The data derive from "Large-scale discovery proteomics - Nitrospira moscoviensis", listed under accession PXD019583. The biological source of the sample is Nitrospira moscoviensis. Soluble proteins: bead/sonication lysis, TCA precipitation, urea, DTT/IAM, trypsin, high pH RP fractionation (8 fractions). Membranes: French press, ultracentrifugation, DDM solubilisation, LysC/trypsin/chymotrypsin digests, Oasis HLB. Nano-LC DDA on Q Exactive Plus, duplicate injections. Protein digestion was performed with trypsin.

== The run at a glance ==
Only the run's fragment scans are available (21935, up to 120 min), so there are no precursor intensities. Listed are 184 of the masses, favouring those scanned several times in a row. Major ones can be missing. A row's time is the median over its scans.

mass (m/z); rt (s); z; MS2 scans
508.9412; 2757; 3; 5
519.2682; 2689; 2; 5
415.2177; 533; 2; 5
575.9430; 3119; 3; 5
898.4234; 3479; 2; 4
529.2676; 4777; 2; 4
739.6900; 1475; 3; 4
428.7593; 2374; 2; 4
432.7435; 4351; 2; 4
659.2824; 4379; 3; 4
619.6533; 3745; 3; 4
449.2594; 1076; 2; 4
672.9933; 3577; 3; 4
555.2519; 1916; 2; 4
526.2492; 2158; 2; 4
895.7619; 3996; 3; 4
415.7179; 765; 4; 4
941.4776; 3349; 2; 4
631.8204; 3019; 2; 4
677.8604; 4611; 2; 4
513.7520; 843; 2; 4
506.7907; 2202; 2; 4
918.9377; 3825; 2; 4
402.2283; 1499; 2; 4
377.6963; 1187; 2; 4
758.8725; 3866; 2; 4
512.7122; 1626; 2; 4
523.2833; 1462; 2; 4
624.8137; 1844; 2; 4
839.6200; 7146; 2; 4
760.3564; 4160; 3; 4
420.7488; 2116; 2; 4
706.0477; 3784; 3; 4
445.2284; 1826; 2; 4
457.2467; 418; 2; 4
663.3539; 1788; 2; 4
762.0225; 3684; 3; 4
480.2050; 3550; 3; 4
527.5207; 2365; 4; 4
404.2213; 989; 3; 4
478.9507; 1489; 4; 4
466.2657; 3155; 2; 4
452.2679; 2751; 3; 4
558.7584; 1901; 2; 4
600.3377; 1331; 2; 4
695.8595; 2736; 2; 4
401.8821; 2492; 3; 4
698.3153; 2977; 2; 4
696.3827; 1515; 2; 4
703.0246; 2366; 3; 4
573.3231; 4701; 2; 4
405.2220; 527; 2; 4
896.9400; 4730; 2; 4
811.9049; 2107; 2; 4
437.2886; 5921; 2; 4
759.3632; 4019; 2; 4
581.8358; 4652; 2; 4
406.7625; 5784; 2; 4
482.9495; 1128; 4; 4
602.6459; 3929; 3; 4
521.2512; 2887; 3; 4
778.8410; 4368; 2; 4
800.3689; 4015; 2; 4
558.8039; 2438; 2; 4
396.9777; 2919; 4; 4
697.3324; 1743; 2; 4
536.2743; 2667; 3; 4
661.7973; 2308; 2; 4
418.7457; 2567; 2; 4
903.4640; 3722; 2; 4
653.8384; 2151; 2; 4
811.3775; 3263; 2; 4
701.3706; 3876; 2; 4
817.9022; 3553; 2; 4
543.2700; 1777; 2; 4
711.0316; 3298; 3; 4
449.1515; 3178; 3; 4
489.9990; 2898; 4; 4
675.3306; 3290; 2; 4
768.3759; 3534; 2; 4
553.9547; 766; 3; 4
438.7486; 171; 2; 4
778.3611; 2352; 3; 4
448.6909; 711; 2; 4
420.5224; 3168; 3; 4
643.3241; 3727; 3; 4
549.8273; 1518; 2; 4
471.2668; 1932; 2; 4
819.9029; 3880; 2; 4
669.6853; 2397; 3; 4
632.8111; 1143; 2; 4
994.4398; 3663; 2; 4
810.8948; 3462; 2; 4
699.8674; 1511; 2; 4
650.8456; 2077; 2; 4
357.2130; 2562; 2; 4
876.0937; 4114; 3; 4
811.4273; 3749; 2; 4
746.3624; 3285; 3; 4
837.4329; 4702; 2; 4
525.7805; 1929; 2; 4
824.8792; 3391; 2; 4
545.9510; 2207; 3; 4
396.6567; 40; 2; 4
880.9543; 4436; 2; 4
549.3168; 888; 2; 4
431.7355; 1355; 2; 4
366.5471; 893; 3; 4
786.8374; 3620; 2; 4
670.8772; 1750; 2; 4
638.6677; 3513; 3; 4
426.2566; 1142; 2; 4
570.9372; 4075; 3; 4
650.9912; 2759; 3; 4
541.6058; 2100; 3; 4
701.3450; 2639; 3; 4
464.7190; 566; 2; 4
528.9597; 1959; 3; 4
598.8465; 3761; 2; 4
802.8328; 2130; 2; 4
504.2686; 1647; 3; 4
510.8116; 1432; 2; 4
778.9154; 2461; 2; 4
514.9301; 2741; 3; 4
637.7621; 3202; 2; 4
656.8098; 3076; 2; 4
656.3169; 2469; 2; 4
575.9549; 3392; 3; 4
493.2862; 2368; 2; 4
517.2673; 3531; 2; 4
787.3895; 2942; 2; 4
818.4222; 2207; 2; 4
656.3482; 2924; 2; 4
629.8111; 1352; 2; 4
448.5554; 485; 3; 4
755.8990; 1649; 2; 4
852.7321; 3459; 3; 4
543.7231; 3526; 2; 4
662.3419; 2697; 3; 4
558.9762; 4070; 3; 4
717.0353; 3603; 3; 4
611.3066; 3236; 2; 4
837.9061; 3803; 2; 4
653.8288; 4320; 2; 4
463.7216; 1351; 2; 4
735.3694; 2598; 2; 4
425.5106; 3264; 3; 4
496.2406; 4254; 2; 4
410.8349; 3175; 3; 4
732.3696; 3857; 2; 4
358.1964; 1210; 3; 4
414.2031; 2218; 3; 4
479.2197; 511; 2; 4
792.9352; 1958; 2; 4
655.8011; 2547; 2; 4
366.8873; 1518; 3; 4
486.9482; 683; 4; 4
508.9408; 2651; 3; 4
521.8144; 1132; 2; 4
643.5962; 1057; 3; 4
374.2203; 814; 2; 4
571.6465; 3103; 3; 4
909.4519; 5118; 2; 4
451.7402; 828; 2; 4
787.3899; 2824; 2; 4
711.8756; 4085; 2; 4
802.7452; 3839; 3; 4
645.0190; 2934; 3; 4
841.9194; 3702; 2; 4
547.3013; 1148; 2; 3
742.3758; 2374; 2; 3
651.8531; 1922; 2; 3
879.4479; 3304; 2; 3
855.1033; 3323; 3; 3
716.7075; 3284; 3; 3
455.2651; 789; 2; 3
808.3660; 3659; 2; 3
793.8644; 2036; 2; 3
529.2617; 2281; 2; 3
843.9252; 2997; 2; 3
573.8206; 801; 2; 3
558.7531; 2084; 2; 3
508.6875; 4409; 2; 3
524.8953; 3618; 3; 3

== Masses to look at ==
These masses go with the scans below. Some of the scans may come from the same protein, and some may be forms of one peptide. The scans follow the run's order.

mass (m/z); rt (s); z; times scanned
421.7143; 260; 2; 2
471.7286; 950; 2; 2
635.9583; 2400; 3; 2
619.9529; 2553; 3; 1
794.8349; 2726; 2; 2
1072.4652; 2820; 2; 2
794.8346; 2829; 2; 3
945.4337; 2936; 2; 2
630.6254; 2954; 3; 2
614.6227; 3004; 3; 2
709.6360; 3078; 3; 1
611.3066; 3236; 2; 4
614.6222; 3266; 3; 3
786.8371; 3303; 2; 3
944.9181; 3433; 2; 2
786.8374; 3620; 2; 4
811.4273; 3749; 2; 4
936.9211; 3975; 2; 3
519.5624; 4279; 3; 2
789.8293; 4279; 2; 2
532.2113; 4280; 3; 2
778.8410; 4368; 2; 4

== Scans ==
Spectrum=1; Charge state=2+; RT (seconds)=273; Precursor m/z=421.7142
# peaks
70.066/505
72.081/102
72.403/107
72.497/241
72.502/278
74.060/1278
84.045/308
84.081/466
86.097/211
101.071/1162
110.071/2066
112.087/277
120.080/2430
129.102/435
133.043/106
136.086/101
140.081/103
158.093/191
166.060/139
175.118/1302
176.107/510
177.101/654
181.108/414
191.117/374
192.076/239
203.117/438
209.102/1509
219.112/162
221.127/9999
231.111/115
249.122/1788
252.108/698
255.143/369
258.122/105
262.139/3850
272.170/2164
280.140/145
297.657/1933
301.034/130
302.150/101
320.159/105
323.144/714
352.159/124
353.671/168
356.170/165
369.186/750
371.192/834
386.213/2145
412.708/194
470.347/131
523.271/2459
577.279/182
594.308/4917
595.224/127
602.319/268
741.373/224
Fragment assignments: y1 +R at 175.118, y2 +P at 272.170, y3 +N at 386.213, y4 +H at 523.271, y4^2+ at 262.139, y5 +A at 594.308, y5^2+ at 297.657, y6 +F at 741.373, y6^2+ at 371.192, b2 +TF at 249.122, b3 +A at 320.159, y1-17 at 158.093, y2-17 at 255.143, y3-17 at 369.186, y5-17 at 577.279, b2-18 at 231.111, b3-18 at 302.150, a1 at 74.060, a2 at 221.127, p-18^2+ at 412.708, int(AH-28) at 181.108, int(FA-28) at 191.117, int(AH) at 209.102, int(FA) at 219.112, int(HN) at 252.108, int(AHN) at 323.144, int(FAH) at 356.170, immonium P at 70.066, immonium H at 110.071, immonium R-17 at 112.087, immonium F at 120.080
Top candidate: TFAHNPR [very strong, 99%]

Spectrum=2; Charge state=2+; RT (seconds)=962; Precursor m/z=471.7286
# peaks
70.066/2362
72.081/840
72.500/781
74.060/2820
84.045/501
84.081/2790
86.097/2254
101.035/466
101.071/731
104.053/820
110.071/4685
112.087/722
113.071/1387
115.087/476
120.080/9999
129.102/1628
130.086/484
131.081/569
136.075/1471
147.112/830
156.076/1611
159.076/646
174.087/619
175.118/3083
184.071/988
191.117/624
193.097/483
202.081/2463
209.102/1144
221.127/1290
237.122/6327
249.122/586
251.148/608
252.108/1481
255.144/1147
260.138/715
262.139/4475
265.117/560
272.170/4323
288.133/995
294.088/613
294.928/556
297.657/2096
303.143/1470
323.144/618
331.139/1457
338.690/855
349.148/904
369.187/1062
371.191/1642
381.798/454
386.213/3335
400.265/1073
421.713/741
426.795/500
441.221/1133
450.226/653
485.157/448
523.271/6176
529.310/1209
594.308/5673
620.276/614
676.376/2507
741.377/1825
Compared with scan 1, this peptide measures about 100.03 Da heavier. Shared peaks include scan 1's y2, y3, y4, y4^2+, y5, y5^2+, y6 and y6^2+. Shifted by that mass: that scan's b2 to 349.148 (b3 here).
Fragment assignments: y1 +R at 175.118, y2 +P at 272.170, y3 +N at 386.213, y4 +H at 523.271, y4^2+ at 262.139, y5 +A at 594.308, y5^2+ at 297.657, y6 +F at 741.377, y6^2+ at 371.191, y7^2+ +T at 421.713, b1 +[Carbamyl]-G at 101.035, b2 +T at 202.081, b3 +F at 349.148, y2-17 at 255.144, y3-17 at 369.187, b2-18 at 184.071, b3-18 at 331.139, a2 at 174.087, int(AH) at 209.102, int(TF-28) at 221.127, int(TF) at 249.122, int(HN) at 252.108, int(AHN) at 323.144, immonium P at 70.066, immonium T at 74.060, immonium H at 110.071, immonium R-17 at 112.087, immonium F at 120.080
Top candidate: [Carbamyl]-GTFAHNPR [strong, 90%]

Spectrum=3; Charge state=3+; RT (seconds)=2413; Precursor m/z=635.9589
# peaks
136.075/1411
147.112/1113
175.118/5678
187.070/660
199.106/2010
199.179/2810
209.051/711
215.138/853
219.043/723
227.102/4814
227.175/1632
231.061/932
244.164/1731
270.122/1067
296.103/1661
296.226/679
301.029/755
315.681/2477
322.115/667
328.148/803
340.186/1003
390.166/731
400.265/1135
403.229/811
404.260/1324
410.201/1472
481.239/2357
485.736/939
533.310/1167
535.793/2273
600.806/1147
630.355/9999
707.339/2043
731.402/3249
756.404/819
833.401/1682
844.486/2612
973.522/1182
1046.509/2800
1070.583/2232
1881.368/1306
Fragment assignments: y1 +R at 175.118, y3 +TK at 404.260, y5 +PE at 630.355, y5^2+ at 315.681, y6 +T at 731.402, y7 +L at 844.486, y8 +E at 973.522, y9 +P at 1070.583, y9^2+ at 535.793, int(TP) at 199.106, int(LT) at 215.138, int(PE) at 227.102, int(DD) at 231.061, int(TPE) at 328.148, int(PEL) at 340.186
Top candidate: QWM[Oxidation]DDGSPELTPETKR [very strong, 99%]

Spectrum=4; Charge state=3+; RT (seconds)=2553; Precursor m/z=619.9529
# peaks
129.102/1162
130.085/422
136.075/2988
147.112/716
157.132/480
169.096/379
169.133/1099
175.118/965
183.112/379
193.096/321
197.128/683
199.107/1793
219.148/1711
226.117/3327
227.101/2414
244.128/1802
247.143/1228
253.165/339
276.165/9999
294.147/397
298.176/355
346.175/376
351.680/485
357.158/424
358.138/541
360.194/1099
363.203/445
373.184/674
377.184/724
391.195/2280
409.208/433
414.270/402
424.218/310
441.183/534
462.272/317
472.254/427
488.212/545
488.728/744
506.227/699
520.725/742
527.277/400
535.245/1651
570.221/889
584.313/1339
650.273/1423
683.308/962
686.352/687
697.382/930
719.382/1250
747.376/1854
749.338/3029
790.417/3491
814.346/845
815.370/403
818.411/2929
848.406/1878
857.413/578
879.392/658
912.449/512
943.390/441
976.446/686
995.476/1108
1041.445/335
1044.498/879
Fragment assignments: y1 +K at 147.112, y2 +M[Oxidation] at 294.147, y3 +M[Oxidation] at 441.183, y4 +E at 570.221, y5 +I at 683.308, y6 +M at 814.346, y7 +E at 943.390, y8^2+ +P at 520.725, b5 at 584.313, b6 +Y at 747.376, b7 +A at 818.411, b9 +PE at 1044.498, y1-18 at 129.102, y1-17 at 130.085, y3-64 at 377.184, y4-64 at 506.227, y7-64 at 879.392, y8-64 at 976.446, y8-64^2+ at 488.728, b2-17 at 253.165, a6 at 719.382, a7 at 790.417, immonium Y at 136.075
Top candidate: LREQGYAPEMIEM[Oxidation]M[Oxidation]K [very strong, 99%]

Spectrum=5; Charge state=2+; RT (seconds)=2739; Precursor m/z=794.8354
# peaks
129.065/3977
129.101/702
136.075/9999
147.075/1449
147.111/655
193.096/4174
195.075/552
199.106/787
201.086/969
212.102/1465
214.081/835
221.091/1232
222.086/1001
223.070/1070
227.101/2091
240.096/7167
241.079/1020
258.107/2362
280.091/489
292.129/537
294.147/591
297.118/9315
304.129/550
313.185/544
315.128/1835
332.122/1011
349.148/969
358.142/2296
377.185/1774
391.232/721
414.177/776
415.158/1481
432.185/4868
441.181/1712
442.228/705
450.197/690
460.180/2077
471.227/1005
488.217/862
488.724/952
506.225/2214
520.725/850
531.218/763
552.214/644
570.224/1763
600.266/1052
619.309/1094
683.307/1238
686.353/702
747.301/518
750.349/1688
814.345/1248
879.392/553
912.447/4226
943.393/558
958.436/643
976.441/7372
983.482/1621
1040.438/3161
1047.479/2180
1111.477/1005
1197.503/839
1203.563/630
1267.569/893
Against scan 4, the neutral mass is about 269.18 Da lighter. Shared peaks include scan 4's y1, y2, y3, y4, y5, y6, y7 and y8^2+. Moved by the same mass: that scan's b5 to 315.128 (b3 here).
Fragment assignments: y1 +K at 147.111, y2 +M[Oxidation] at 294.147, y3 +M[Oxidation] at 441.181, y4 +E at 570.224, y5 +I at 683.307, y6 +M at 814.345, y7 +E at 943.393, y8 +P at 1040.438, y8^2+ at 520.725, y9 +A at 1111.477, b2 +EQ at 258.107, b3 +G at 315.128, y1-18 at 129.101, y3-64 at 377.185, y4-64 at 506.225, y4-18 at 552.214, y5-64 at 619.309, y6-64 at 750.349, y7-64 at 879.392, y8-64 at 976.441, y8-64^2+ at 488.724, y9-64 at 1047.479, y11-64 at 1267.569, b2-18 at 240.096, b2-17 at 241.079, b3-18 at 297.118, b4-18 at 460.180, b5-18 at 531.218, int(GY-28) at 193.096, int(PE-28) at 199.106, int(GY) at 221.091, int(PE) at 227.101, int(GYA) at 292.129, int(QGY) at 349.148, int(PEM) at 358.142, int(PEMI) at 471.227, int(PEMIE) at 600.266, int(PEMIEM[Oxidation]) at 747.301, immonium Y at 136.075
Top candidate: EQGYAPEMIEM[Oxidation]M[Oxidation]K [very strong, 99%]

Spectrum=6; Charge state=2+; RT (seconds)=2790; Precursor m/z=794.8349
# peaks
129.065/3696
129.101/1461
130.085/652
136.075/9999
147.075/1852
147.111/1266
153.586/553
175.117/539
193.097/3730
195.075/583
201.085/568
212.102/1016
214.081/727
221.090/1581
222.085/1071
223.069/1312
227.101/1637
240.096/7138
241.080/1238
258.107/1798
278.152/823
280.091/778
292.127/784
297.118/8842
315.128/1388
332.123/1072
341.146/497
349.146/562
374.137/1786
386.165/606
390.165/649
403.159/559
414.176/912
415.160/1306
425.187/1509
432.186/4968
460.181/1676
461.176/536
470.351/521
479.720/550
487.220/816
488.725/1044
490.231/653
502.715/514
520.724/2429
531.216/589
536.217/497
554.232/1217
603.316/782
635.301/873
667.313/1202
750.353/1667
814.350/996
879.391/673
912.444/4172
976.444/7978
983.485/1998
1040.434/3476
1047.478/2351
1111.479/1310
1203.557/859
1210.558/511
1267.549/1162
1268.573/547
The same precursor as scan 5. A modification may sit on another residue here, which would move the fragments between the two sites. Shared peaks include that scan's b2, b3, y1, y6, y8, y8^2+ and y9.
Fragment assignments: y1 +K at 147.111, y2 +M at 278.152, y3 +M[Oxidation] at 425.187, y4 +E at 554.232, y5 +I at 667.313, y6 +M[Oxidation] at 814.350, y8 +PE at 1040.434, y8^2+ at 520.724, y9 +A at 1111.479, b2 +EQ at 258.107, b3 +G at 315.128, y1-18 at 129.101, y1-17 at 130.085, y4-64 at 490.231, y4-18 at 536.217, y5-64 at 603.316, y6-64 at 750.353, y7-64 at 879.391, y8-64 at 976.444, y8-64^2+ at 488.725, y9-64 at 1047.478, b2-18 at 240.096, b2-17 at 241.080, b3-18 at 297.118, b4-18 at 460.181, b5-18 at 531.216, int(GY-28) at 193.097, int(GY) at 221.090, int(PE) at 227.101, int(GYA) at 292.127, int(QGY) at 349.146, int(PEM[Oxidation]) at 374.137, int(EM[Oxidation]I) at 390.165, int(PEM[Oxidation]I) at 487.220, immonium Y at 136.075
Top candidate: EQGYAPEM[Oxidation]IEM[Oxidation]MK [strong, 90%]; or EQGYAPEM[Oxidation]IEMM[Oxidation]K [very weak, 5%]

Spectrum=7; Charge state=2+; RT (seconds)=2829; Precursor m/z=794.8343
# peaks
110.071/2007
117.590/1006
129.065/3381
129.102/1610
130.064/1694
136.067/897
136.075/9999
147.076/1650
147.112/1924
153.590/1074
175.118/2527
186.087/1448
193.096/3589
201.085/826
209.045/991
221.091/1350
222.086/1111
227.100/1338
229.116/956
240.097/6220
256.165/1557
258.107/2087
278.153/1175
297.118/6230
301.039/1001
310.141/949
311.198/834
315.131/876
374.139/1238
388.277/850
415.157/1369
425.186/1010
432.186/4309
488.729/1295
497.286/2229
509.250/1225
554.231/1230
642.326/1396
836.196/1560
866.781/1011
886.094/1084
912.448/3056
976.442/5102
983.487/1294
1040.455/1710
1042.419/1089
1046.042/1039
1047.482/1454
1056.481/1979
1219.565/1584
The same precursor as scan 6. Recurring here: scan 6's b2, b3, y1, y2, y3, y4 and y8.
Fragment assignments: y1 +K at 147.112, y2 +M at 278.153, y3 +M[Oxidation] at 425.186, y4 +E at 554.231, y8 at 1040.455, b2 +EQ at 258.107, b3 +G at 315.131, y1-18 at 129.102, y8-64 at 976.442, y9-64 at 1047.482, b2-18 at 240.097, b3-18 at 297.118, int(PEM[Oxidation]) at 374.139, immonium Y at 136.075
Top candidate: EQGYAPEM[Oxidation]IEM[Oxidation]MK [strong, 95%]; or EQGYAPEM[Oxidation]IEMM[Oxidation]K [very weak, 5%]

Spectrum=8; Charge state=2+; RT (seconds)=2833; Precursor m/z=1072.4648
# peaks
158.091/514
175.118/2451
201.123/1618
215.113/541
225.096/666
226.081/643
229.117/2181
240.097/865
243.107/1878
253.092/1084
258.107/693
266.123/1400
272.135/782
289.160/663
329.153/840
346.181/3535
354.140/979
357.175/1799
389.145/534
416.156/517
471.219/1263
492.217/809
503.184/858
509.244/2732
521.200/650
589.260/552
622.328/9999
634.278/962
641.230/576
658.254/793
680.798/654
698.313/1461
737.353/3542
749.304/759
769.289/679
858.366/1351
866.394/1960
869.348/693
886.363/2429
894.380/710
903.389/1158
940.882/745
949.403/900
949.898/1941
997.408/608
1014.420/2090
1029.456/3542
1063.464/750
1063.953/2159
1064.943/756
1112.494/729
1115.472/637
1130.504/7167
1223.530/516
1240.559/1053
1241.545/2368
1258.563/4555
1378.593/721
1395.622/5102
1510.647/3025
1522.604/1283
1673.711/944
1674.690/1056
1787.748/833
Fragment assignments: y1 +R at 175.118, y2 +N at 289.160, y3 +G at 346.181, y4 +Y at 509.244, y5 +L at 622.328, y6 +D at 737.353, y7 +E at 866.394, y8 +Y at 1029.456, y9 +T at 1130.504, y10 +Q at 1258.563, y11 +H at 1395.622, y11^2+ at 698.313, y12 +D at 1510.647, y13 +Y at 1673.711, y14 +N at 1787.748, y14^2+ at 894.380, b2 +VE at 229.117, b3 +Q at 357.175, b4 +N at 471.219, b5 +Y at 634.278, b6 +D at 749.304, b7 +H at 886.363, b8 +Q at 1014.420, b9 +T at 1115.472, b12 +YED at 1522.604, y1-17 at 158.091, y2-17 at 272.135, y3-17 at 329.153, y4-17 at 492.217, y9-18 at 1112.494, y10-18 at 1240.559, y10-17 at 1241.545, y11-17 at 1378.593, y15-18^2+ at 949.403, y15-17^2+ at 949.898, a2 at 201.123, a7 at 858.366, p-18^2+ at 1063.464, p-17^2+ at 1063.953, int(QN-28) at 215.113, int(DH-28) at 225.096, int(EQ-18) at 240.097, int(QN) at 243.107, int(DH) at 253.092, int(EQ) at 258.107, int(HQ) at 266.123, int(YDH) at 416.156, int(QNYD) at 521.200
Top candidate: VEQNYDHQTYEDLYGNR [very strong, 99%]

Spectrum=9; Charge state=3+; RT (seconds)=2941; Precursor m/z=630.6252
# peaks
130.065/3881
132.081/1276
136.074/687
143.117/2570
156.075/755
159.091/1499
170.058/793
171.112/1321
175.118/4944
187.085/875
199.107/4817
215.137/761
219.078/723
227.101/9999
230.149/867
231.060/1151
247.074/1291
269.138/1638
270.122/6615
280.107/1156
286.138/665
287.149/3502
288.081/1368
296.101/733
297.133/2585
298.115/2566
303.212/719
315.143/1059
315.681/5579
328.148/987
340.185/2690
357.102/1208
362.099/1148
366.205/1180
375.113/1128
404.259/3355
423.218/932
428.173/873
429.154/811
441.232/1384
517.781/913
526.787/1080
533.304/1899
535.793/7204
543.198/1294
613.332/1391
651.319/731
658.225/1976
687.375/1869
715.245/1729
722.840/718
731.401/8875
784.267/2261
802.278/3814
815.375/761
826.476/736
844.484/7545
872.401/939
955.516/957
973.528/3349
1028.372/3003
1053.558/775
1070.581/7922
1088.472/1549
Compared with scan 3, the neutral mass is about 16.00 Da lighter. Shared peaks include that scan's y1, y3, y5^2+, y6, y7, y8, y9 and y9^2+.
Fragment assignments: y1 +R at 175.118, y2 +K at 303.212, y3 +T at 404.259, y4 +E at 533.304, y5^2+ +P at 315.681, y6 +T at 731.401, y6^2+ at 366.205, y7 +L at 844.484, y8 +E at 973.528, y9 +P at 1070.581, y9^2+ at 535.793, y13^2+ at 722.840, b2 +QW at 315.143, y5-17 at 613.332, y7-18 at 826.476, y8-18 at 955.516, y9-17 at 1053.558, y9-18^2+ at 526.787, y15-18^2+ at 872.401, b2-18 at 297.133, b2-17 at 298.115, b3-18 at 428.173, b3-17 at 429.154, b4-18 at 543.198, b5-18 at 658.225, b6-18 at 715.245, b7-18 at 802.278, b9-18 at 1028.372, a2 at 287.149, int(TP-28) at 171.112, int(TP) at 199.107, int(LT) at 215.137, int(MD-28) at 219.078, int(PE) at 227.101, int(TK) at 230.149, int(DD) at 231.060, int(MD) at 247.074, int(DDG) at 288.081, int(TPE) at 328.148, int(PEL) at 340.185, int(MDD) at 362.099, int(DDGS) at 375.113, int(PELT) at 441.232, immonium W at 159.091
Top candidate: QWMDDGSPELTPETKR [very strong, 99%]

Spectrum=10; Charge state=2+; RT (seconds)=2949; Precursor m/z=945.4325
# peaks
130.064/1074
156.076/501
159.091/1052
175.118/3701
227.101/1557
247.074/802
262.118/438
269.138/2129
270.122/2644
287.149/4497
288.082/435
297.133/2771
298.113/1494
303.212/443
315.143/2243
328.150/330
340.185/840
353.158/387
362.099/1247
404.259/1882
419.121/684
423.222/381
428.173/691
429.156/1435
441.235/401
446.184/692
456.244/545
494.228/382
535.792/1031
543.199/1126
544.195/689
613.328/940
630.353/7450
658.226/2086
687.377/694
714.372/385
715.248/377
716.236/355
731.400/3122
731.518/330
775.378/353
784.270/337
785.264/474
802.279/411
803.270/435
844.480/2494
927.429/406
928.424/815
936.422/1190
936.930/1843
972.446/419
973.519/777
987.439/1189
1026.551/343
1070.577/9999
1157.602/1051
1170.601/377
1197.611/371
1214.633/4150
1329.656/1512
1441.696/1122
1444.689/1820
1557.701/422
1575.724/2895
The same neutral mass as scan 9, in a different charge state and at about the same time. Recurring here: scan 9's y1, y2, y3, y6, y7, y8, y9 and y9^2+.
Fragment assignments: y1 +R at 175.118, y2 +K at 303.212, y3 +T at 404.259, y5 +PE at 630.353, y6 +T at 731.400, y7 +L at 844.480, y8 +E at 973.519, y9 +P at 1070.577, y9^2+ at 535.792, y10 +S at 1157.602, y11 +G at 1214.633, y12 +D at 1329.656, y13 +D at 1444.689, y14 +M at 1575.724, b2 +QW at 315.143, b3 +M at 446.184, y5-17 at 613.328, y6-17 at 714.372, y11-17 at 1197.611, y14-18 at 1557.701, b2-18 at 297.133, b2-17 at 298.113, b3-18 at 428.173, b3-17 at 429.156, b4-18 at 543.199, b5-18 at 658.226, b6-18 at 715.248, b6-17 at 716.236, b7-18 at 802.279, a2 at 287.149, p-18^2+ at 936.422, int(PE) at 227.101, int(MD) at 247.074, int(DDG) at 288.082, int(TPE) at 328.150, int(PEL) at 340.185, int(MDD) at 362.099, int(MDDG) at 419.121, int(PELT) at 441.235, int(PETK) at 456.244, immonium W at 159.091, p-18^2+ isotope at 936.930
Top candidate: QWMDDGSPELTPETKR [very strong, 99%]

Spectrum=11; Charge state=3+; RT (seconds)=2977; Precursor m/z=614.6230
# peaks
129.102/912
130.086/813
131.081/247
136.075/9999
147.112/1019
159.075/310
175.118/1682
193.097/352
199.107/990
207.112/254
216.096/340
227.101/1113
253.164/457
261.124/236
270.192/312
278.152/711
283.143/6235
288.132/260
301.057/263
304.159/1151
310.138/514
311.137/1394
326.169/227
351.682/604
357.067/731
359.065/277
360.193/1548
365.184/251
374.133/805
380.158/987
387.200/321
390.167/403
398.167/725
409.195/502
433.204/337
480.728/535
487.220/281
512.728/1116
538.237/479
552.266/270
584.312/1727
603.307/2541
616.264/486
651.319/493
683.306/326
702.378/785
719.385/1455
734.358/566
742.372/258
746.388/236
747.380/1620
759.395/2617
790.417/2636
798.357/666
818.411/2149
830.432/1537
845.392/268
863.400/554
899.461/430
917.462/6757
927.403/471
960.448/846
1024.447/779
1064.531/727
Compared with scan 4, the neutral mass is about 15.99 Da lighter. Shared peaks include that scan's b5, b6, b7 and y1. Shifted by that mass, divided by the ion's charge: that scan's y2 to 278.152, y6 to 798.357, y7 to 927.403, y8^2+ to 512.728.
Fragment assignments: y1 +K at 147.112, y2 +M at 278.152, y3 +M at 409.195, y4 +E at 538.237, y5 +I at 651.319, y5^2+ at 326.169, y6 +M[Oxidation] at 798.357, y7 +E at 927.403, y8 +P at 1024.447, y8^2+ at 512.728, b2 +LR at 270.192, b5 +EQG at 584.312, b6 +Y at 747.380, b7 +A at 818.411, y1-18 at 129.102, y1-17 at 130.086, y2-17 at 261.124, y6-64 at 734.358, y7-64 at 863.400, y8-64 at 960.448, y8-64^2+ at 480.728, b2-17 at 253.164, b6-18^2+ at 365.184, a6 at 719.385, a7 at 790.417, int(EM[Oxidation]I) at 390.167, int(PEM[Oxidation]I) at 487.220, int(PEM[Oxidation]IE) at 616.264, immonium Y at 136.075
Top candidate: LREQGYAPEM[Oxidation]IEMMK [very strong, 99%]

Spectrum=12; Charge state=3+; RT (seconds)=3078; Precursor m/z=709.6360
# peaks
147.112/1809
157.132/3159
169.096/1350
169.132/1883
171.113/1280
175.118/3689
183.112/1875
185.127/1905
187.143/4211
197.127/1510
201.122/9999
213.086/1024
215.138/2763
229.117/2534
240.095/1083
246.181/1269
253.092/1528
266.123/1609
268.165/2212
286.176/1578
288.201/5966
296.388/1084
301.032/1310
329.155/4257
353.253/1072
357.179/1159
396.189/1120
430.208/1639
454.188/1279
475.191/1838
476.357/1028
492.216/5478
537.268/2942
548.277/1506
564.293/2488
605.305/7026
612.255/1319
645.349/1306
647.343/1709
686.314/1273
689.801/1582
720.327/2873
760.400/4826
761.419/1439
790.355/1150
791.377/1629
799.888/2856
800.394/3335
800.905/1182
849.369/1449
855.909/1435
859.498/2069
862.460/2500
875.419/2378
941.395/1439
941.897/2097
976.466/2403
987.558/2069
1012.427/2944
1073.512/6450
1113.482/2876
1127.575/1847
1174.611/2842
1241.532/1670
Against scan 8, the neutral mass is about 17.03 Da lighter. Recurring here: that scan's b2, b3 and y1. Moved by the same mass: that scan's y3 to 329.155, y4 to 492.216, y5 to 605.305, y6 to 720.327, y7 to 849.369.
Fragment assignments: y1 +R at 175.118, y3 +GN[Ammonia-loss] at 329.155, y4 +Y at 492.216, y5 +L at 605.305, y6 +D at 720.327, y7 +E at 849.369, y8 +Y at 1012.427, y9 +T at 1113.482, y10 +Q at 1241.532, y11^2+ +H at 689.801, b2 +VE at 229.117, b3 +Q at 357.179, y4-17 at 475.191, b4-17 at 454.188, a2 at 201.122
Top candidate: VEQNYDHQTYEDLYGN[Ammonia-loss]R [moderate, 75%]; or something unlisted [very weak, 25%]

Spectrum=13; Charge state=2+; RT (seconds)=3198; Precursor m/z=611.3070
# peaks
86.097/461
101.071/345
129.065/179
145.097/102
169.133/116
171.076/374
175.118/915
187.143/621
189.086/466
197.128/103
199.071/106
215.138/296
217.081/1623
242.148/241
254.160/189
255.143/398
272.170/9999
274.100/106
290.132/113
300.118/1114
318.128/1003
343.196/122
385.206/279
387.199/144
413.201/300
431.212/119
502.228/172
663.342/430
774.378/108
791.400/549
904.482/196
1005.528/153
Fragment assignments: y1 +R at 175.118, y2 +P at 272.170, y3 +D at 387.199, y5 +YL at 663.342, y6 +Q at 791.400, y7 +L at 904.482, y8 +T at 1005.528, b2 +TD at 217.081, b3 +T at 318.128, b4 +L at 431.212, y2-18 at 254.160, y2-17 at 255.143, y6-17 at 774.378, b2-18 at 199.071, b3-18 at 300.118, b4-18 at 413.201, a2 at 189.086, a3 at 290.132, int(TL-28) at 187.143, int(TL-18) at 197.128, int(TL) at 215.138, int(LQ) at 242.148, int(TLQ) at 343.196, immonium L/I at 86.097, immonium Q at 101.071
Top candidate: TDTLQYLDPR [very strong, 99%]

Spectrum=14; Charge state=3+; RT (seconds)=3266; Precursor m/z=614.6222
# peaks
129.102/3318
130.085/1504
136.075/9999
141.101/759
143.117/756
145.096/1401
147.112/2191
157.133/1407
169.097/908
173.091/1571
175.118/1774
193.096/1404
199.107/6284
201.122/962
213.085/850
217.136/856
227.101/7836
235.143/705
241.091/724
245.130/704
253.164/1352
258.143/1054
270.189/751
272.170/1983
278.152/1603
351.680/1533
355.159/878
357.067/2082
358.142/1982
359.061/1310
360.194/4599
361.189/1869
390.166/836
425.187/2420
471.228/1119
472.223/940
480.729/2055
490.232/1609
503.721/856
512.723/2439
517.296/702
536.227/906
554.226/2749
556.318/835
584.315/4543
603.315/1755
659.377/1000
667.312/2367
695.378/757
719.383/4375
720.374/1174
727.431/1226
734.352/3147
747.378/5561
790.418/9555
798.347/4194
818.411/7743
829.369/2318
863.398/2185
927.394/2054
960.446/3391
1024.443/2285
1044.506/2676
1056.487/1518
Same precursor as scan 11, but 5 min later. A modification may sit on another residue here, which would move the fragments between the two sites. The peaks in common include scan 11's b6, b7, y1, y2, y6, y7, y8 and y8^2+.
Fragment assignments: y1 +K at 147.112, y2 +M at 278.152, y3 +M[Oxidation] at 425.187, y4 +E at 554.226, y5 +I at 667.312, y6 +M at 798.347, y7 +E at 927.394, y8 +P at 1024.443, y8^2+ at 512.723, b2 +LR at 270.189, b5 +EQG at 584.315, b6 +Y at 747.378, b7 +A at 818.411, b9 +PE at 1044.506, y1-18 at 129.102, y1-17 at 130.085, y3-64 at 361.189, y4-64 at 490.232, y4-18 at 536.227, y5-64 at 603.315, y6-64 at 734.352, y7-64 at 863.398, y8-64 at 960.446, y8-64^2+ at 480.729, y8-18^2+ at 503.721, b2-17 at 253.164, a5 at 556.318, a6 at 719.383, a7 at 790.418, int(PEM) at 358.142, int(IEM[Oxidation]) at 390.166, int(REQG) at 471.228, immonium Y at 136.075
Top candidate: LREQGYAPEMIEM[Oxidation]MK [strong, 95%]; or LREQGYAPEMIEMM[Oxidation]K [very weak, 5%]

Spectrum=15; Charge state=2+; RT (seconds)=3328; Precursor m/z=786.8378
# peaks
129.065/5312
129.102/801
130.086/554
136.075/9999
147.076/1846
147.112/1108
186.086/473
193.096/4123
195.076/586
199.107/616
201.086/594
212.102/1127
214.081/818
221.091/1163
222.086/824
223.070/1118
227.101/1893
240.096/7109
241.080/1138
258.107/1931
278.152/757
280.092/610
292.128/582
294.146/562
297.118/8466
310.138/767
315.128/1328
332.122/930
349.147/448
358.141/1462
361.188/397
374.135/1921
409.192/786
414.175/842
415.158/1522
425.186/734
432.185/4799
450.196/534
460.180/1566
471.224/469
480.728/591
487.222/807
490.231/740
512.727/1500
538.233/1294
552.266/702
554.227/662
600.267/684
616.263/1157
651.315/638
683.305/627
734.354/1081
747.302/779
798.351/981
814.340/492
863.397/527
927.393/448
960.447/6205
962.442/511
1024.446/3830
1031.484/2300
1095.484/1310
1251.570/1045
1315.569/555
Relative to scan 7, this peptide measures about 15.99 Da lighter. Shared peaks include that scan's b2, b3, y1 and y2. Moved by the same mass: scan 7's y3 to 409.192, y4 to 538.233, y8 to 1024.446.
Fragment assignments: y1 +K at 147.112, y2 +M at 278.152, y3 +M at 409.192, y4 +E at 538.233, y5 +I at 651.315, y6 +M[Oxidation] at 798.351, y7 +E at 927.393, y8 +P at 1024.446, y8^2+ at 512.727, y9 +A at 1095.484, y11 +GY at 1315.569, b2 +EQ at 258.107, b3 +G at 315.128, y1-18 at 129.102, y1-17 at 130.086, y6-64 at 734.354, y7-64 at 863.397, y8-64 at 960.447, y8-64^2+ at 480.728, y9-64 at 1031.484, y11-64 at 1251.570, b2-18 at 240.096, b2-17 at 241.080, b3-18 at 297.118, b4-18 at 460.180, int(QG) at 186.086, int(GY-28) at 193.096, int(PE-28) at 199.107, int(GY) at 221.091, int(PE) at 227.101, int(GYA) at 292.128, int(QGY) at 349.147, int(PEM[Oxidation]) at 374.135, int(PEM[Oxidation]I) at 487.222, int(PEM[Oxidation]IE) at 616.263, int(PEM[Oxidation]IEM) at 747.302, immonium Y at 136.075
Top candidate: EQGYAPEM[Oxidation]IEMMK [strong, 95%]

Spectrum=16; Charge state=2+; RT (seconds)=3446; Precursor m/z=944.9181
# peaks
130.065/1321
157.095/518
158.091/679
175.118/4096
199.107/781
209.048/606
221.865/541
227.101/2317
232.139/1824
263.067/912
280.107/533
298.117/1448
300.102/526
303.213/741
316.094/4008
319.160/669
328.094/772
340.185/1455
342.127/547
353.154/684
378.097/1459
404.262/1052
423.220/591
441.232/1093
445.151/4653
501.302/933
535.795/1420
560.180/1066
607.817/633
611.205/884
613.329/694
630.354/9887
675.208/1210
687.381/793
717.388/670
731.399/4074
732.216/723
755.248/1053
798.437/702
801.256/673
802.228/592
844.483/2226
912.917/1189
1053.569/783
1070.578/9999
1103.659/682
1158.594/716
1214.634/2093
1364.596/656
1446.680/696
Against scan 3, this peptide measures about 17.03 Da lighter. The peaks in common include scan 3's y1, y3, y5, y6, y7, y9 and y9^2+.
Fragment assignments: y1 +R at 175.118, y2 +K at 303.213, y3 +T at 404.262, y5 +PE at 630.354, y6 +T at 731.399, y7 +L at 844.483, y9 +PE at 1070.578, y9^2+ at 535.795, y11 +GS at 1214.634, y11^2+ at 607.817, b2 +[Gln->pyro-Glu]-QW at 298.117, b3 +M[Oxidation] at 445.151, b4 +D at 560.180, b5 +D at 675.208, b6 +G at 732.216, y1-17 at 158.091, y5-17 at 613.329, b2-18 at 280.107, b5-64 at 611.205, b7-18 at 801.256, b7-17 at 802.228, p-64^2+ at 912.917, int(TP) at 199.107, int(PE) at 227.101, int(M[Oxidation]D) at 263.067, int(PEL) at 340.185, int(M[Oxidation]DD) at 378.097, int(PELT) at 441.232
Top candidate: [Gln->pyro-Glu]-QWM[Oxidation]DDGSPELTPETKR [very strong, 99%]

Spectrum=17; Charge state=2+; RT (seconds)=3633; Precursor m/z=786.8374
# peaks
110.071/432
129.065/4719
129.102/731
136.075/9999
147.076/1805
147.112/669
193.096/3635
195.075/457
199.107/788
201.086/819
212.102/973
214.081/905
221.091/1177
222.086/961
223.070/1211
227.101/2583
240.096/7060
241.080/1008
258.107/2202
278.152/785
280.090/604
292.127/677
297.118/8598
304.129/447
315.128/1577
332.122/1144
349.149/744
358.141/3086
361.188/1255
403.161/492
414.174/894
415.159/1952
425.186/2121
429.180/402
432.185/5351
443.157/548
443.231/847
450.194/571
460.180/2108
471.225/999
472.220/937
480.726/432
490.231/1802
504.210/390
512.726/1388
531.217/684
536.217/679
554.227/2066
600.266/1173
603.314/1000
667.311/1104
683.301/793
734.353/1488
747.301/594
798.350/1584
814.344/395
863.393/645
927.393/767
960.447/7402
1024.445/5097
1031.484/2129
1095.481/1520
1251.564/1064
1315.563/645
Same precursor as scan 15, but 5 min later. A modification may sit on another residue here, which would move the fragments between the two sites. The peaks in common include that scan's y1, y2, y6, y7, y8, y8^2+, y9 and y11.
Fragment assignments: y1 +K at 147.112, y2 +M at 278.152, y3 +M[Oxidation] at 425.186, y4 +E at 554.227, y5 +I at 667.311, y6 +M at 798.350, y7 +E at 927.393, y8 +P at 1024.445, y8^2+ at 512.726, y9 +A at 1095.481, y11 +GY at 1315.563, b2 +EQ at 258.107, b3 +G at 315.128, y1-18 at 129.102, y3-64 at 361.188, y4-64 at 490.231, y4-18 at 536.217, y5-64 at 603.314, y6-64 at 734.353, y7-64 at 863.393, y8-64 at 960.447, y8-64^2+ at 480.726, y8-17^2+ at 504.210, y9-64 at 1031.484, y11-64 at 1251.564, b2-18 at 240.096, b2-17 at 241.080, b3-18 at 297.118, b4-18 at 460.180, b5-18 at 531.217, int(GY-28) at 193.096, int(PE-28) at 199.107, int(GY) at 221.091, int(PE) at 227.101, int(GYA) at 292.127, int(QGY) at 349.149, int(PEM) at 358.141, int(APEM) at 429.180, int(PEMI) at 471.225, int(PEMIE) at 600.266, int(PEMIEM[Oxidation]) at 747.301, immonium Y at 136.075
Top candidate: EQGYAPEMIEM[Oxidation]MK [strong, 90%]; or EQGYAPEMIEMM[Oxidation]K [very weak, 5%]

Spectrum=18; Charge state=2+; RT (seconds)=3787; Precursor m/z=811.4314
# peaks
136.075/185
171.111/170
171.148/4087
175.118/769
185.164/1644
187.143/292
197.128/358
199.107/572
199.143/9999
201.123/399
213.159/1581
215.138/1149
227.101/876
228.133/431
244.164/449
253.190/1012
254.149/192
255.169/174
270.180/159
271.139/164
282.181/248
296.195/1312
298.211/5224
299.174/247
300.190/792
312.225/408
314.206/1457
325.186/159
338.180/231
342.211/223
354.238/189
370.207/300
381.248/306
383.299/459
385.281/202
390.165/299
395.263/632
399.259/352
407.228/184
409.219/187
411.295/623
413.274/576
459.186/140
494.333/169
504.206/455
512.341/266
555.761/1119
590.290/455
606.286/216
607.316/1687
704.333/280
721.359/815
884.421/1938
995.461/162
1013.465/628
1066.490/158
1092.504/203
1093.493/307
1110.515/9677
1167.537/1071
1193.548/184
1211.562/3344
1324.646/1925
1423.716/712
Fragment assignments: y1 +R at 175.118, y2 +Y at 338.180, y3 +A at 409.219, y5 +PT at 607.316, y6 +N at 721.359, y7 +Y at 884.421, y8 +E at 1013.465, y9 +P at 1110.515, y9^2+ at 555.761, y10 +T at 1211.562, y10^2+ at 606.286, y11 +I at 1324.646, y12 +V at 1423.716, b2 +VV at 199.143, b3 +V at 298.211, b4 +I at 411.295, b5 +T at 512.341, y5-17 at 590.290, y6-17 at 704.333, y8-18 at 995.461, y9-18 at 1092.504, y9-17 at 1093.493, y10-18 at 1193.548, b5-18 at 494.333, a2 at 171.148, a4 at 383.299, int(TP-28) at 171.111, int(VI-28) at 185.164, int(IT-28) at 187.143, int(IT-18) at 197.128, int(TP) at 199.107, int(VI) at 213.159, int(IT) at 215.138, int(PE) at 227.101, int(VIT-18) at 296.195, int(VVI) at 312.225, int(VIT) at 314.206, int(PEY) at 390.165, int(VVIT) at 413.274, int(PEYN) at 504.206, immonium Y at 136.075
Top candidate: VVVITPEYNPTAYR [very strong, 99%]

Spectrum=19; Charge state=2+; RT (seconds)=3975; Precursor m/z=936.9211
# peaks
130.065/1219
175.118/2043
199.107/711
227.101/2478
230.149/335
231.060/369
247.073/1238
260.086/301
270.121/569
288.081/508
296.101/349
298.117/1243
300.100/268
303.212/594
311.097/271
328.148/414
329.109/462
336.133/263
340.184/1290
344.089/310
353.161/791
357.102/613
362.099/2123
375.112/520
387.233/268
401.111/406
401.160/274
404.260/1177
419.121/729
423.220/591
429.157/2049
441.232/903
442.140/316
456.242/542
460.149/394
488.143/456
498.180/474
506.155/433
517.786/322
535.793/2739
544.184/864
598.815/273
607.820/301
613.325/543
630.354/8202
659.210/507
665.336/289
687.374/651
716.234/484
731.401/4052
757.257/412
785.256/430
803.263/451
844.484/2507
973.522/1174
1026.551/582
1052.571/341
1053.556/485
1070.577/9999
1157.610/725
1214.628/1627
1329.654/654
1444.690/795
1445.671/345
Against scan 16, the neutral mass is about 15.99 Da lighter. Shared peaks include that scan's y3, y5, y6, y7, y9, y9^2+, y11 and y11^2+. Moved by the same mass: scan 16's b3 to 429.157, b4 to 544.184, b5 to 659.210, b6 to 716.234.
Fragment assignments: y1 +R at 175.118, y2 +K at 303.212, y3 +T at 404.260, y5 +PE at 630.354, y6 +T at 731.401, y7 +L at 844.484, y8 +E at 973.522, y9 +P at 1070.577, y9^2+ at 535.793, y10 +S at 1157.610, y11 +G at 1214.628, y11^2+ at 607.820, y12 +D at 1329.654, y12^2+ at 665.336, y13 +D at 1444.690, b2 +[Gln->pyro-Glu]-QW at 298.117, b3 +M at 429.157, b4 +D at 544.184, b5 +D at 659.210, b6 +G at 716.234, b7 +S at 803.263, y3-17 at 387.233, y5-17 at 613.325, y9-18 at 1052.571, y9-17 at 1053.556, y11-18^2+ at 598.815, b7-18 at 785.256, a2 at 270.121, a3 at 401.160, int(TP) at 199.107, int(PE) at 227.101, int(TK) at 230.149, int(DD) at 231.060, int(MD) at 247.073, int(DGS) at 260.086, int(DDG) at 288.081, int(TPE) at 328.148, int(PEL) at 340.184, int(MDD) at 362.099, int(DDGS) at 375.112, int(MDDG) at 419.121, int(PELT) at 441.232, int(PETK) at 456.242
Top candidate: [Gln->pyro-Glu]-QWMDDGSPELTPETKR [very strong, 99%]

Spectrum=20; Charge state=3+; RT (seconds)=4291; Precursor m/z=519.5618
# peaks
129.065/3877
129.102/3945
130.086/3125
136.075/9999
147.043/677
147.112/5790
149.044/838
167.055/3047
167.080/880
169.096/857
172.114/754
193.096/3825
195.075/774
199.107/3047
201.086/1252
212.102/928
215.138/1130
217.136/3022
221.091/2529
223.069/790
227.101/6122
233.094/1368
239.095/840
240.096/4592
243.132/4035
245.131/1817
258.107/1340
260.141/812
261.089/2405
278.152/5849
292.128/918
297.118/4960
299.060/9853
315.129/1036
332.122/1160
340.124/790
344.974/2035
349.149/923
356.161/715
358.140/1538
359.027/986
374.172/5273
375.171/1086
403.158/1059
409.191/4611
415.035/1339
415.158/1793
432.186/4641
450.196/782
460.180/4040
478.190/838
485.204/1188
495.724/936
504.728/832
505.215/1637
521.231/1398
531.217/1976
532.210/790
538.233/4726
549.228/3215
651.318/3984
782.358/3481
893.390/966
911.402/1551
Against scan 17, the neutral mass is about 16.00 Da lighter. Shared peaks include that scan's b2, b3, y1 and y2. Shifted by that mass: that scan's y3 to 409.191, y4 to 538.233, y5 to 651.318, y6 to 782.358, y7 to 911.402.
Fragment assignments: y1 +K at 147.112, y2 +M at 278.152, y3 +M at 409.191, y4 +E at 538.233, y5 +I at 651.318, y6 +M at 782.358, y7 +E at 911.402, y8^2+ +P at 504.728, b2 +EQ at 258.107, b3 +G at 315.129, b4 +Y at 478.190, b5 +A at 549.228, y1-18 at 129.102, y1-17 at 130.086, y2-18 at 260.141, y7-18 at 893.390, y8-18^2+ at 495.724, b2-18 at 240.096, b3-18 at 297.118, b4-18 at 460.180, b5-18 at 531.217, a4 at 450.196, a5 at 521.231, int(AP) at 169.096, int(GY-28) at 193.096, int(PE-28) at 199.107, int(IE-28) at 215.138, int(MI-28) at 217.136, int(GY) at 221.091, int(PE) at 227.101, int(EM-28) at 233.094, int(IE) at 243.132, int(MI) at 245.131, int(EM) at 261.089, int(GYA) at 292.128, int(QGY) at 349.149, int(EMI-18) at 356.161, int(PEM) at 358.140, int(EMI) at 374.172, int(MIEM) at 505.215, immonium Y at 136.075
Top candidate: EQGYAPEMIEMMK [very strong, 99%]

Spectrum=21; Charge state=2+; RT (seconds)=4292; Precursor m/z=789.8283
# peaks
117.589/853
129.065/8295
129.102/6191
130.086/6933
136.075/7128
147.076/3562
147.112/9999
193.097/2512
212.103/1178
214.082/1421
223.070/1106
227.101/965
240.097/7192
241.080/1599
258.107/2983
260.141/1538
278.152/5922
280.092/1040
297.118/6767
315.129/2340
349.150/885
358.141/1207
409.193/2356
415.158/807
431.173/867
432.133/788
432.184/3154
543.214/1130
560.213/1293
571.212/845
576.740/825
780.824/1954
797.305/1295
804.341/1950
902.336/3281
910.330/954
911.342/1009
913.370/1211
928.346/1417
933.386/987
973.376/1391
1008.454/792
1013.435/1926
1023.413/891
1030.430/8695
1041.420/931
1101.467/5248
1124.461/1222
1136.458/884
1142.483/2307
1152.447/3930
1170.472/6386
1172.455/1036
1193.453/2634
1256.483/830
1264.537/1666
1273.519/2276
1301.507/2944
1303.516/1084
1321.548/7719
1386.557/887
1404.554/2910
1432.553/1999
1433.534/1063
Against scan 20, the neutral mass is about 21.98 Da heavier. Shared peaks include scan 20's b2, b3, y1, y2 and y3. Shifted by that mass: scan 20's y7 to 933.386.
Fragment assignments: y1 +K at 147.112, y2 +M at 278.152, y3 +M at 409.193, y7 at 933.386, y8 +P at 1030.430, y9 +A at 1101.467, y10 +Y at 1264.537, y11 +G at 1321.548, b2 +EQ at 258.107, b3 +G at 315.129, b7 at 797.305, b8 +M at 928.346, b9 +I at 1041.420, b10 +E at 1170.472, b11 +M at 1301.507, b12 +M at 1432.553, y1-18 at 129.102, y1-17 at 130.086, y2-18 at 260.141, b2-18 at 240.097, b2-17 at 241.080, b3-18 at 297.118, b8-18 at 910.330, b9-18 at 1023.413, b10-18 at 1152.447, a9 at 1013.435, a11 at 1273.519, a12 at 1404.554, p-18^2+ at 780.824, int(QGY) at 349.150, immonium Y at 136.075, b8-18 isotope at 911.342
Top candidate: EQGYAPEMIEMMK with a sodium ion in place of a proton (+21.982 Da); the site is not settled [strong, 90%]

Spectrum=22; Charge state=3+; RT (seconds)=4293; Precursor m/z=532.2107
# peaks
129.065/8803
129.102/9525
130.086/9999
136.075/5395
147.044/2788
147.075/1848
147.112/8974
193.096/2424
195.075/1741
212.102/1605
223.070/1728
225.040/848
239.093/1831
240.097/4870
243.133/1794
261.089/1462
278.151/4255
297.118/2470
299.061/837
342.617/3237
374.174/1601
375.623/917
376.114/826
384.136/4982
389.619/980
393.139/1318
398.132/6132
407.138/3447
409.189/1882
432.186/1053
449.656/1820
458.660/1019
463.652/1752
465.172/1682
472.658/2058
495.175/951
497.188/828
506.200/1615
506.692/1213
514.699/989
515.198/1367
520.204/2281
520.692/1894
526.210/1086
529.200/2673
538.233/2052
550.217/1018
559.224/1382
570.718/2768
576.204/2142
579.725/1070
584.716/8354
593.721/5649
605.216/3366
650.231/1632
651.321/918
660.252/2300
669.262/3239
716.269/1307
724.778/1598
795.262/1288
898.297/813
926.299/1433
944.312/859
Against scan 20, the neutral mass is about 37.95 Da heavier. Shared peaks include that scan's y1, y2, y3, y4 and y5.
Fragment assignments: y1 +K at 147.112, y2 +M at 278.151, y3 +M at 409.189, y4 +E at 538.233, y5 +I at 651.321, y9^2+ at 559.224, y11^2+ +GY at 669.262, b8 at 944.312, y1-18 at 129.102, y1-17 at 130.086, y8-18^2+ at 514.699, y8-17^2+ at 515.198, y9-18^2+ at 550.217, y11-18^2+ at 660.252, y12-17^2+ at 724.778, b2-18 at 240.097, b3-18 at 297.118, b7-18 at 795.262, b8-18 at 926.299, p-18^3+ at 526.210, int(MIE) at 374.174, immonium Y at 136.075
Top candidate: EQGYAPEMIEMMK with a calcium ion in place of two protons (+37.947 Da); the site is not settled [strong, 90%]

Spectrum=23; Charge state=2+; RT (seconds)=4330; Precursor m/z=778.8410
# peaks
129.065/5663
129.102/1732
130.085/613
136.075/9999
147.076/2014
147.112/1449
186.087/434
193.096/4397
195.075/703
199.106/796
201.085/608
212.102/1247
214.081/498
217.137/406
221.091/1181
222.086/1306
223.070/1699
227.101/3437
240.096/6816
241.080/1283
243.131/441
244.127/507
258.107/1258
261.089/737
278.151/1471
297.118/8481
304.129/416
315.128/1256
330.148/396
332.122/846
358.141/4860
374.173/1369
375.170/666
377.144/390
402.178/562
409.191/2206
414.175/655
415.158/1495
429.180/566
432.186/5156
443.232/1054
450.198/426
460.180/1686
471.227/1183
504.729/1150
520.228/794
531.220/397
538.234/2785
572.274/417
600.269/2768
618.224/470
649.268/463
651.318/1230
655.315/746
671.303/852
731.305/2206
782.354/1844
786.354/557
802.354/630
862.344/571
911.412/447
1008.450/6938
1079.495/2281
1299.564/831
The same neutral mass as scan 20, in a different charge state. Shared peaks include scan 20's b3, y1, y2, y3, y4, y5, y6 and y8^2+.
Fragment assignments: y1 +K at 147.112, y2 +M at 278.151, y3 +M at 409.191, y4 +E at 538.234, y5 +I at 651.318, y6 +M at 782.354, y8 +PE at 1008.450, y8^2+ at 504.729, y9 +A at 1079.495, y11 +GY at 1299.564, b2 +EQ at 258.107, b3 +G at 315.128, y1-18 at 129.102, y1-17 at 130.085, y4-18 at 520.228, b2-18 at 240.096, b2-17 at 241.080, b3-18 at 297.118, b4-18 at 460.180, b5-18 at 531.220, int(QG) at 186.087, int(GY-28) at 193.096, int(PE-28) at 199.106, int(GY) at 221.091, int(PE) at 227.101, int(IE) at 243.131, int(EM) at 261.089, int(PEM) at 358.141, int(EMI) at 374.173, int(APEM) at 429.180, int(PEMI) at 471.227, int(PEMIE) at 600.269, int(PEMIEM) at 731.305, immonium Y at 136.075
Top candidate: EQGYAPEMIEMMK [very strong, 99%]

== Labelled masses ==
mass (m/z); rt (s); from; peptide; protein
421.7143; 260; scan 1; TFAHNPR; Putative Nitrite oxidoreductase, alpha subunit (A0A0K2GJY5)
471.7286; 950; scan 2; [Carbamyl]-GTFAHNPR; Putative Nitrite oxidoreductase, alpha subunit (A0A0K2GJY5)
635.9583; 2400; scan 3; QWM[Oxidation]DDGSPELTPETKR; Putative Nitrite oxidoreductase, alpha subunit (A0A0K2GJY5)
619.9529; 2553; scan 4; LREQGYAPEMIEM[Oxidation]M[Oxidation]K; Putative Nitrite oxidoreductase, alpha subunit (A0A0K2GJY5)
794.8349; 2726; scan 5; EQGYAPEMIEM[Oxidation]M[Oxidation]K; Putative Nitrite oxidoreductase, alpha subunit (A0A0K2GJY5)
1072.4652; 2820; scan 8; VEQNYDHQTYEDLYGNR; Putative Nitrite oxidoreductase, alpha subunit (A0A0K2GJY5)
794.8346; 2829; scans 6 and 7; EQGYAPEM[Oxidation]IEM[Oxidation]MK (site uncertain); Putative Nitrite oxidoreductase, alpha subunit (A0A0K2GJY5)
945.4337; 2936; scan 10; QWMDDGSPELTPETKR; Putative Nitrite oxidoreductase, alpha subunit (A0A0K2GJY5)
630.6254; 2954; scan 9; QWMDDGSPELTPETKR; Putative Nitrite oxidoreductase, alpha subunit (A0A0K2GJY5)
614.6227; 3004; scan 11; LREQGYAPEM[Oxidation]IEMMK; Putative Nitrite oxidoreductase, alpha subunit (A0A0K2GJY5)
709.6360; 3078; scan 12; VEQNYDHQTYEDLYGN[Ammonia-loss]R (uncertain); Putative Nitrite oxidoreductase, alpha subunit (A0A0K2GJY5), if the peptide is right
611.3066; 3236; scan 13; TDTLQYLDPR; Putative Nitrite oxidoreductase, alpha subunit (A0A0K2GJY5)
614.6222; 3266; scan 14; LREQGYAPEMIEM[Oxidation]MK (site uncertain); Putative Nitrite oxidoreductase, alpha subunit (A0A0K2GJY5)
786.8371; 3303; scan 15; EQGYAPEM[Oxidation]IEMMK; Putative Nitrite oxidoreductase, alpha subunit (A0A0K2GJY5)
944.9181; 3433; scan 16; [Gln->pyro-Glu]-QWM[Oxidation]DDGSPELTPETKR; Putative Nitrite oxidoreductase, alpha subunit (A0A0K2GJY5)
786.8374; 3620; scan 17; EQGYAPEMIEM[Oxidation]MK (site uncertain); Putative Nitrite oxidoreductase, alpha subunit (A0A0K2GJY5)
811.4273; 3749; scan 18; VVVITPEYNPTAYR; Putative Nitrite oxidoreductase, alpha subunit (A0A0K2GJY5)
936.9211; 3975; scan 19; [Gln->pyro-Glu]-QWMDDGSPELTPETKR; Putative Nitrite oxidoreductase, alpha subunit (A0A0K2GJY5)
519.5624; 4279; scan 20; EQGYAPEMIEMMK; Putative Nitrite oxidoreductase, alpha subunit (A0A0K2GJY5)
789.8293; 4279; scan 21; EQGYAPEMIEMMK + a sodium ion in place of a proton (+21.982 Da) (site open); Putative Nitrite oxidoreductase, alpha subunit (A0A0K2GJY5)
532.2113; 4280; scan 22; EQGYAPEMIEMMK plus a calcium ion in place of two protons (+37.947 Da), site not determined; Putative Nitrite oxidoreductase, alpha subunit (A0A0K2GJY5)
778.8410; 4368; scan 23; EQGYAPEMIEMMK; Putative Nitrite oxidoreductase, alpha subunit (A0A0K2GJY5)

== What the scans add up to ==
- Scans 1, 2, 3, 4, 5, 6, 7, 8, 9, 10, 11, 13, 14, 15, 16, 17, 18, 19, 20, 21, 22 and 23: 8 peptides of Putative Nitrite oxidoreductase, alpha subunit (NITMOv2_4538, A0A0K2GJY5). These scans cover residues 89-113, 142-157, 201-215, 331-344 and 390-399 of its 1145 residues. Scan 12 may belong here too.